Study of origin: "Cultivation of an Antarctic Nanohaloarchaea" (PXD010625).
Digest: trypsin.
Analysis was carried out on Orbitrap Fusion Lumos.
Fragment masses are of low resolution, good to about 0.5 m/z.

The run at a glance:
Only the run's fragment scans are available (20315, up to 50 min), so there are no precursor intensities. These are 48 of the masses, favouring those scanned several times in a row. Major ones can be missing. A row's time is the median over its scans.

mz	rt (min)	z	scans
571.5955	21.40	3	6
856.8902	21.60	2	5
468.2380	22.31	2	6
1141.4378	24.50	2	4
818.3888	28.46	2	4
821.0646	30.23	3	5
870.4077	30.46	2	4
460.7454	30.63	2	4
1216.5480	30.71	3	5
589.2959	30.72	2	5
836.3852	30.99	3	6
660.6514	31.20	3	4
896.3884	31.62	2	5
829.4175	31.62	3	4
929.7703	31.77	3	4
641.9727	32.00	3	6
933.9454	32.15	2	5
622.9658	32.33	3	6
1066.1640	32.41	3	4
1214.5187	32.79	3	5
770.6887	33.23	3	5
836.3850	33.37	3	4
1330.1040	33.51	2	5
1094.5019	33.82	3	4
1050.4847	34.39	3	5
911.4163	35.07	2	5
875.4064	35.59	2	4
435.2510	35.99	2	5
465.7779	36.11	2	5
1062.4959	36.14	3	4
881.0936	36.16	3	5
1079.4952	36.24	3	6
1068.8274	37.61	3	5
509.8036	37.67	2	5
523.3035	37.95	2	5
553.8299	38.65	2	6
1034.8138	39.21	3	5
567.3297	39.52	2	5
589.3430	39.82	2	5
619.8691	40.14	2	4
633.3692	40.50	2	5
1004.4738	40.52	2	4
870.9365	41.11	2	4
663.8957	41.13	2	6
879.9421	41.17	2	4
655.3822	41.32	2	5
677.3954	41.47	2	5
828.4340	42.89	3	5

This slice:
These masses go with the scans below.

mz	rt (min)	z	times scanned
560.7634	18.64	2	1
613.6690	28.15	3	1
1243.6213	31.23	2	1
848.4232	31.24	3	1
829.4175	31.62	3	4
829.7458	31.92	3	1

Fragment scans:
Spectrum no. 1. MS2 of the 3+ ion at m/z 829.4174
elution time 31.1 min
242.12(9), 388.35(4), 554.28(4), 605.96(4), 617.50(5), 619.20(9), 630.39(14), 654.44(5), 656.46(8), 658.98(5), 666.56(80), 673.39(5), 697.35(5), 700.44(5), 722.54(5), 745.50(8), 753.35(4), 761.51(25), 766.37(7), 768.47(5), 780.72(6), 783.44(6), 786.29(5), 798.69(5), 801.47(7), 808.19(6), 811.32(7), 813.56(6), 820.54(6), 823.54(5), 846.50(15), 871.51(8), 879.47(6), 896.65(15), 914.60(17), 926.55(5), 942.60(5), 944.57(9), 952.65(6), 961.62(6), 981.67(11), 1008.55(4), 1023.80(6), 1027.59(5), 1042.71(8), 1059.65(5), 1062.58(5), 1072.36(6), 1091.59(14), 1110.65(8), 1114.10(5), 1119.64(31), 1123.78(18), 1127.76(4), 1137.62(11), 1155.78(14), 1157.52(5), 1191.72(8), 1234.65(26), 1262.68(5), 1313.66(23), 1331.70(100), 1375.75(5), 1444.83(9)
Top hit: IQTNDQTLKIPDGTDTDLEAAAR, 99%
Peak identities: 242.12 (b2); 388.35 (y4); 554.28 (b5-H2O); 630.39 (y6); 666.56 (y13++); 700.44 (b6); 745.50 (y7); 783.44 (b7-H2O); 801.47 (b7); 846.50 (y8); 871.51 (b16++); 896.65 (b8-H2O); 914.60 (b8); 944.57 (y9-NH3); 961.62 (y9); 1042.71 (b9); 1062.58 (y10); 1119.64 (y11); 1127.76 (a10); 1155.78 (b10); 1234.65 (y12); 1313.66 (y13-H2O); 1331.70 (y13); 1444.83 (y14)

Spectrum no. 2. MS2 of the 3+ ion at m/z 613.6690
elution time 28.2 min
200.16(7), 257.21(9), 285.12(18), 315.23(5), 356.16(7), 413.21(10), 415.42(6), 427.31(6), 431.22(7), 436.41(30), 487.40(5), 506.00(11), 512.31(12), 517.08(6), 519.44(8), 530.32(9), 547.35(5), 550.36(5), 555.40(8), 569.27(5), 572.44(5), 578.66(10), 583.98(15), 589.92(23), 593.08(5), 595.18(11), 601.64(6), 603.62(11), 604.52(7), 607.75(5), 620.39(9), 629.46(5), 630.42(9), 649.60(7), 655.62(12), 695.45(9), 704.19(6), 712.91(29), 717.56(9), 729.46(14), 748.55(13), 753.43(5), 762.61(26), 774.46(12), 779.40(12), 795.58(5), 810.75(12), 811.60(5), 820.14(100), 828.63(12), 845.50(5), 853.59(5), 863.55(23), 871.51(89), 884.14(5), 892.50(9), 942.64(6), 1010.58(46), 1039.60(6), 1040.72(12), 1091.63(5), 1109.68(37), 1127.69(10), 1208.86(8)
Top hit: AKDVDTVVFDKTGTLTK at M+1, 99%
Peak identities: 200.16 (b2); 315.23 (b3); 506.00 (y9++); 512.31 (b5-NH3); 519.44 (y5); 555.40 (y10++); 589.92 (y16+++); 620.39 (y6); 630.42 (b6); 655.62 (y12++); 712.91 (y13++); 729.46 (b7); 748.55 (y7); 753.43 (y14-H2O++); 762.61 (y14++); 820.14 (y15++); 828.63 (b8); 845.50 (y8-H2O); 863.55 (y8); 884.14 (y16++); 1010.58 (y9); 1091.63 (y10-H2O); 1109.68 (y10); 1208.86 (y11)

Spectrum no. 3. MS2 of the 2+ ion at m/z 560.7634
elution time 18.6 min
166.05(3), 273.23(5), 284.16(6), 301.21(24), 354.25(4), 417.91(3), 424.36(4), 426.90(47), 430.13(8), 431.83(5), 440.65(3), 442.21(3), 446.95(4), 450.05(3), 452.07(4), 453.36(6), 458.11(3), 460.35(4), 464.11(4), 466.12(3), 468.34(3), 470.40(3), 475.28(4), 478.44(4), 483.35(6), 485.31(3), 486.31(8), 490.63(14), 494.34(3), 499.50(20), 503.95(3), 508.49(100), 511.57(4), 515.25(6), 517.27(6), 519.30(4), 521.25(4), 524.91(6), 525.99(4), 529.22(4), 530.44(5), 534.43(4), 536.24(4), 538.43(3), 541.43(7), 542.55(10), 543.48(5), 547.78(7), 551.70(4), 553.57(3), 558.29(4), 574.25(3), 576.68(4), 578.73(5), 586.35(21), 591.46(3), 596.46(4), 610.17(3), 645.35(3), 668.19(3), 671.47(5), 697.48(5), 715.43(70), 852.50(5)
Top hit: unknown

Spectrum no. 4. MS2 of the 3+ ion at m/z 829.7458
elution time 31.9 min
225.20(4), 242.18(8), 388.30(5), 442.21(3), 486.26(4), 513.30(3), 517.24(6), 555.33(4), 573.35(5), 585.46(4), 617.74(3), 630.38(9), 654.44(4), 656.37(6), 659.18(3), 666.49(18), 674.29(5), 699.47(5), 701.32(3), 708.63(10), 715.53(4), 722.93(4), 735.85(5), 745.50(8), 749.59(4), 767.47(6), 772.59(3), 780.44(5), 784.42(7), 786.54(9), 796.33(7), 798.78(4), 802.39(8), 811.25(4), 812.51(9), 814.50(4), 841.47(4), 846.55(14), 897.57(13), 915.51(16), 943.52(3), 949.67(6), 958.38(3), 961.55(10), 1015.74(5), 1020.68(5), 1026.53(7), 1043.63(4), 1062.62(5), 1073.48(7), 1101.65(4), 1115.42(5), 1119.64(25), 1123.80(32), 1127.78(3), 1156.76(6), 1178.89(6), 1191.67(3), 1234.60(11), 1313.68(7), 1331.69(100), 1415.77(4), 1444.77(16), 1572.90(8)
Relative to scan 1, the neutral mass is about 0.99 Da heavier. Recurring here: scan 1's y8, y9, y10, y11, y12, y13, y13++ and y14.
Top hit: IQTN[Deamidated]DQTLKIPDGTDTDLEAAAR, 75%; else IQTNDQ[Deamidated]TLKIPDGTDTDLEAAAR, 20%
Too few site-determining ions to place the modification firmly.
Peak identities under the best match: 225.20 (b2-NH3); 242.18 (b2); 388.30 (y4); 517.24 (y5); 555.33 (b5-H2O); 573.35 (b5); 630.38 (y6); 666.49 (y13++); 701.32 (b6); 722.93 (y14++); 745.50 (y7); 784.42 (b7-H2O); 802.39 (b7); 812.51 (b15-H2O++); 846.55 (y8); 897.57 (b8-H2O); 915.51 (b8); 943.52 (y9-H2O); 961.55 (y9); 1026.53 (b9-NH3); 1043.63 (b9); 1062.62 (y10); 1119.64 (y11); 1123.80 (y21++); 1156.76 (b10); 1234.60 (y12); 1313.68 (y13-H2O); 1331.69 (y13); 1444.77 (y14); 1572.90 (y15)

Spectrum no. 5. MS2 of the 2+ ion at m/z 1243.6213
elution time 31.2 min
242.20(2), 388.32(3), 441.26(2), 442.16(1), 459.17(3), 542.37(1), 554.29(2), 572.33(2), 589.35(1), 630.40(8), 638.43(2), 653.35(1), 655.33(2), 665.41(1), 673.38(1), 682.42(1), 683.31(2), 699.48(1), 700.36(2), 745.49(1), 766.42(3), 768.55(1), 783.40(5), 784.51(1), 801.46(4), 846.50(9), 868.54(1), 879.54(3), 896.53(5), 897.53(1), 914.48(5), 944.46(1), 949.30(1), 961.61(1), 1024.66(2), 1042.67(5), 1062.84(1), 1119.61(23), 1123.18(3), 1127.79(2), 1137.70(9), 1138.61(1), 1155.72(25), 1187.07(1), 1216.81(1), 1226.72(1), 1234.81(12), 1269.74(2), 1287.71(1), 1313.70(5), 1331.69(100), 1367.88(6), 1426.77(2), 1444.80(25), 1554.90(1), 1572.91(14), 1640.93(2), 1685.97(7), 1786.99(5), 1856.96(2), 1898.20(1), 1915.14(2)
Same neutral mass as scan 1, at another charge and at about the same time. Shared peaks include that scan's b10, y4, y6, y7, y8, y11, y13 and y14.
Top hit: IQTNDQTLKIPDGTDTDLEAAAR, 99%
Peak identities: 242.20 (b2); 388.32 (y4); 572.33 (b5); 630.40 (y6); 682.42 (b6-H2O); 700.36 (b6); 745.49 (y7); 783.40 (b7-H2O); 801.46 (b7); 846.50 (y8); 896.53 (b8-H2O); 914.48 (b8); 1024.66 (b9-H2O); 1042.67 (b9); 1119.61 (y11); 1123.18 (y21++); 1127.79 (a10); 1137.70 (b10-H2O); 1155.72 (b10); 1313.70 (y13-H2O); 1331.69 (y13); 1367.88 (b12); 1426.77 (y14-H2O); 1444.80 (y14); 1554.90 (y15-H2O); 1572.91 (y15); 1640.93 (b15); 1685.97 (y16); 1786.99 (y17); 1856.96 (b17)

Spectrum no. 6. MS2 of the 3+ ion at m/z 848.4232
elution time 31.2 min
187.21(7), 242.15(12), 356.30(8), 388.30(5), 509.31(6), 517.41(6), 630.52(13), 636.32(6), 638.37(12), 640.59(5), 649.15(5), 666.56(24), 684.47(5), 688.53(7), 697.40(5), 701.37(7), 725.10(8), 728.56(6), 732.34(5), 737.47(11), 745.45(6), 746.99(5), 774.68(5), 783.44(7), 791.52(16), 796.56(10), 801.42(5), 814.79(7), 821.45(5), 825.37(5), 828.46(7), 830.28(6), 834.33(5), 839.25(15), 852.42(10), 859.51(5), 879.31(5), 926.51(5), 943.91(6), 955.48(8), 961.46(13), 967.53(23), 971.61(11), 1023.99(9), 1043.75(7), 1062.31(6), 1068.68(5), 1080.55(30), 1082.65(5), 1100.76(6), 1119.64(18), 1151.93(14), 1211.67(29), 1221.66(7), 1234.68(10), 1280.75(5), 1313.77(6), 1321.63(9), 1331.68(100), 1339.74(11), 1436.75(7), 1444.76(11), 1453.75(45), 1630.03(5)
Against scan 1, this peptide measures about 57.02 Da heavier. The peaks in common include that scan's y6, y7, y9, y11, y12, y13, y13++ and y14.
Top hit: IQTNDQTLK[Carbamidomethyl]IPDGTDTDLEAAAR, 55%; else IQTND[Carbamidomethyl]QTLKIPDGTDTDLEAAAR, 15%
Too few site-determining ions to place the modification firmly.
Peak identities under the best match: 242.15 (b2); 388.30 (y4); 517.41 (y5); 630.52 (y6); 666.56 (y13++); 745.45 (y7); 801.42 (b7); 828.46 (y8-H2O); 961.46 (y9); 1082.65 (b9-NH3); 1119.64 (y11); 1151.93 (y21++); 1234.68 (y12); 1331.68 (y13); 1444.76 (y14); 1453.75 (a13); 1630.03 (y15)

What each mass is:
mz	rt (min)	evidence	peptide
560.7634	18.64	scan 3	unlabelled
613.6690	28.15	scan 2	AKDVDTVVFDKTGTLTK at M+1
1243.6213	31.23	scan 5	IQTNDQTLKIPDGTDTDLEAAAR
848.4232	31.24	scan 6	IQTNDQTLK[Carbamidomethyl]IPDGTDTDLEAAAR (uncertain)
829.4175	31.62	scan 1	IQTNDQTLKIPDGTDTDLEAAAR
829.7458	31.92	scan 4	IQTN[Deamidated]DQTLKIPDGTDTDLEAAAR (site uncertain)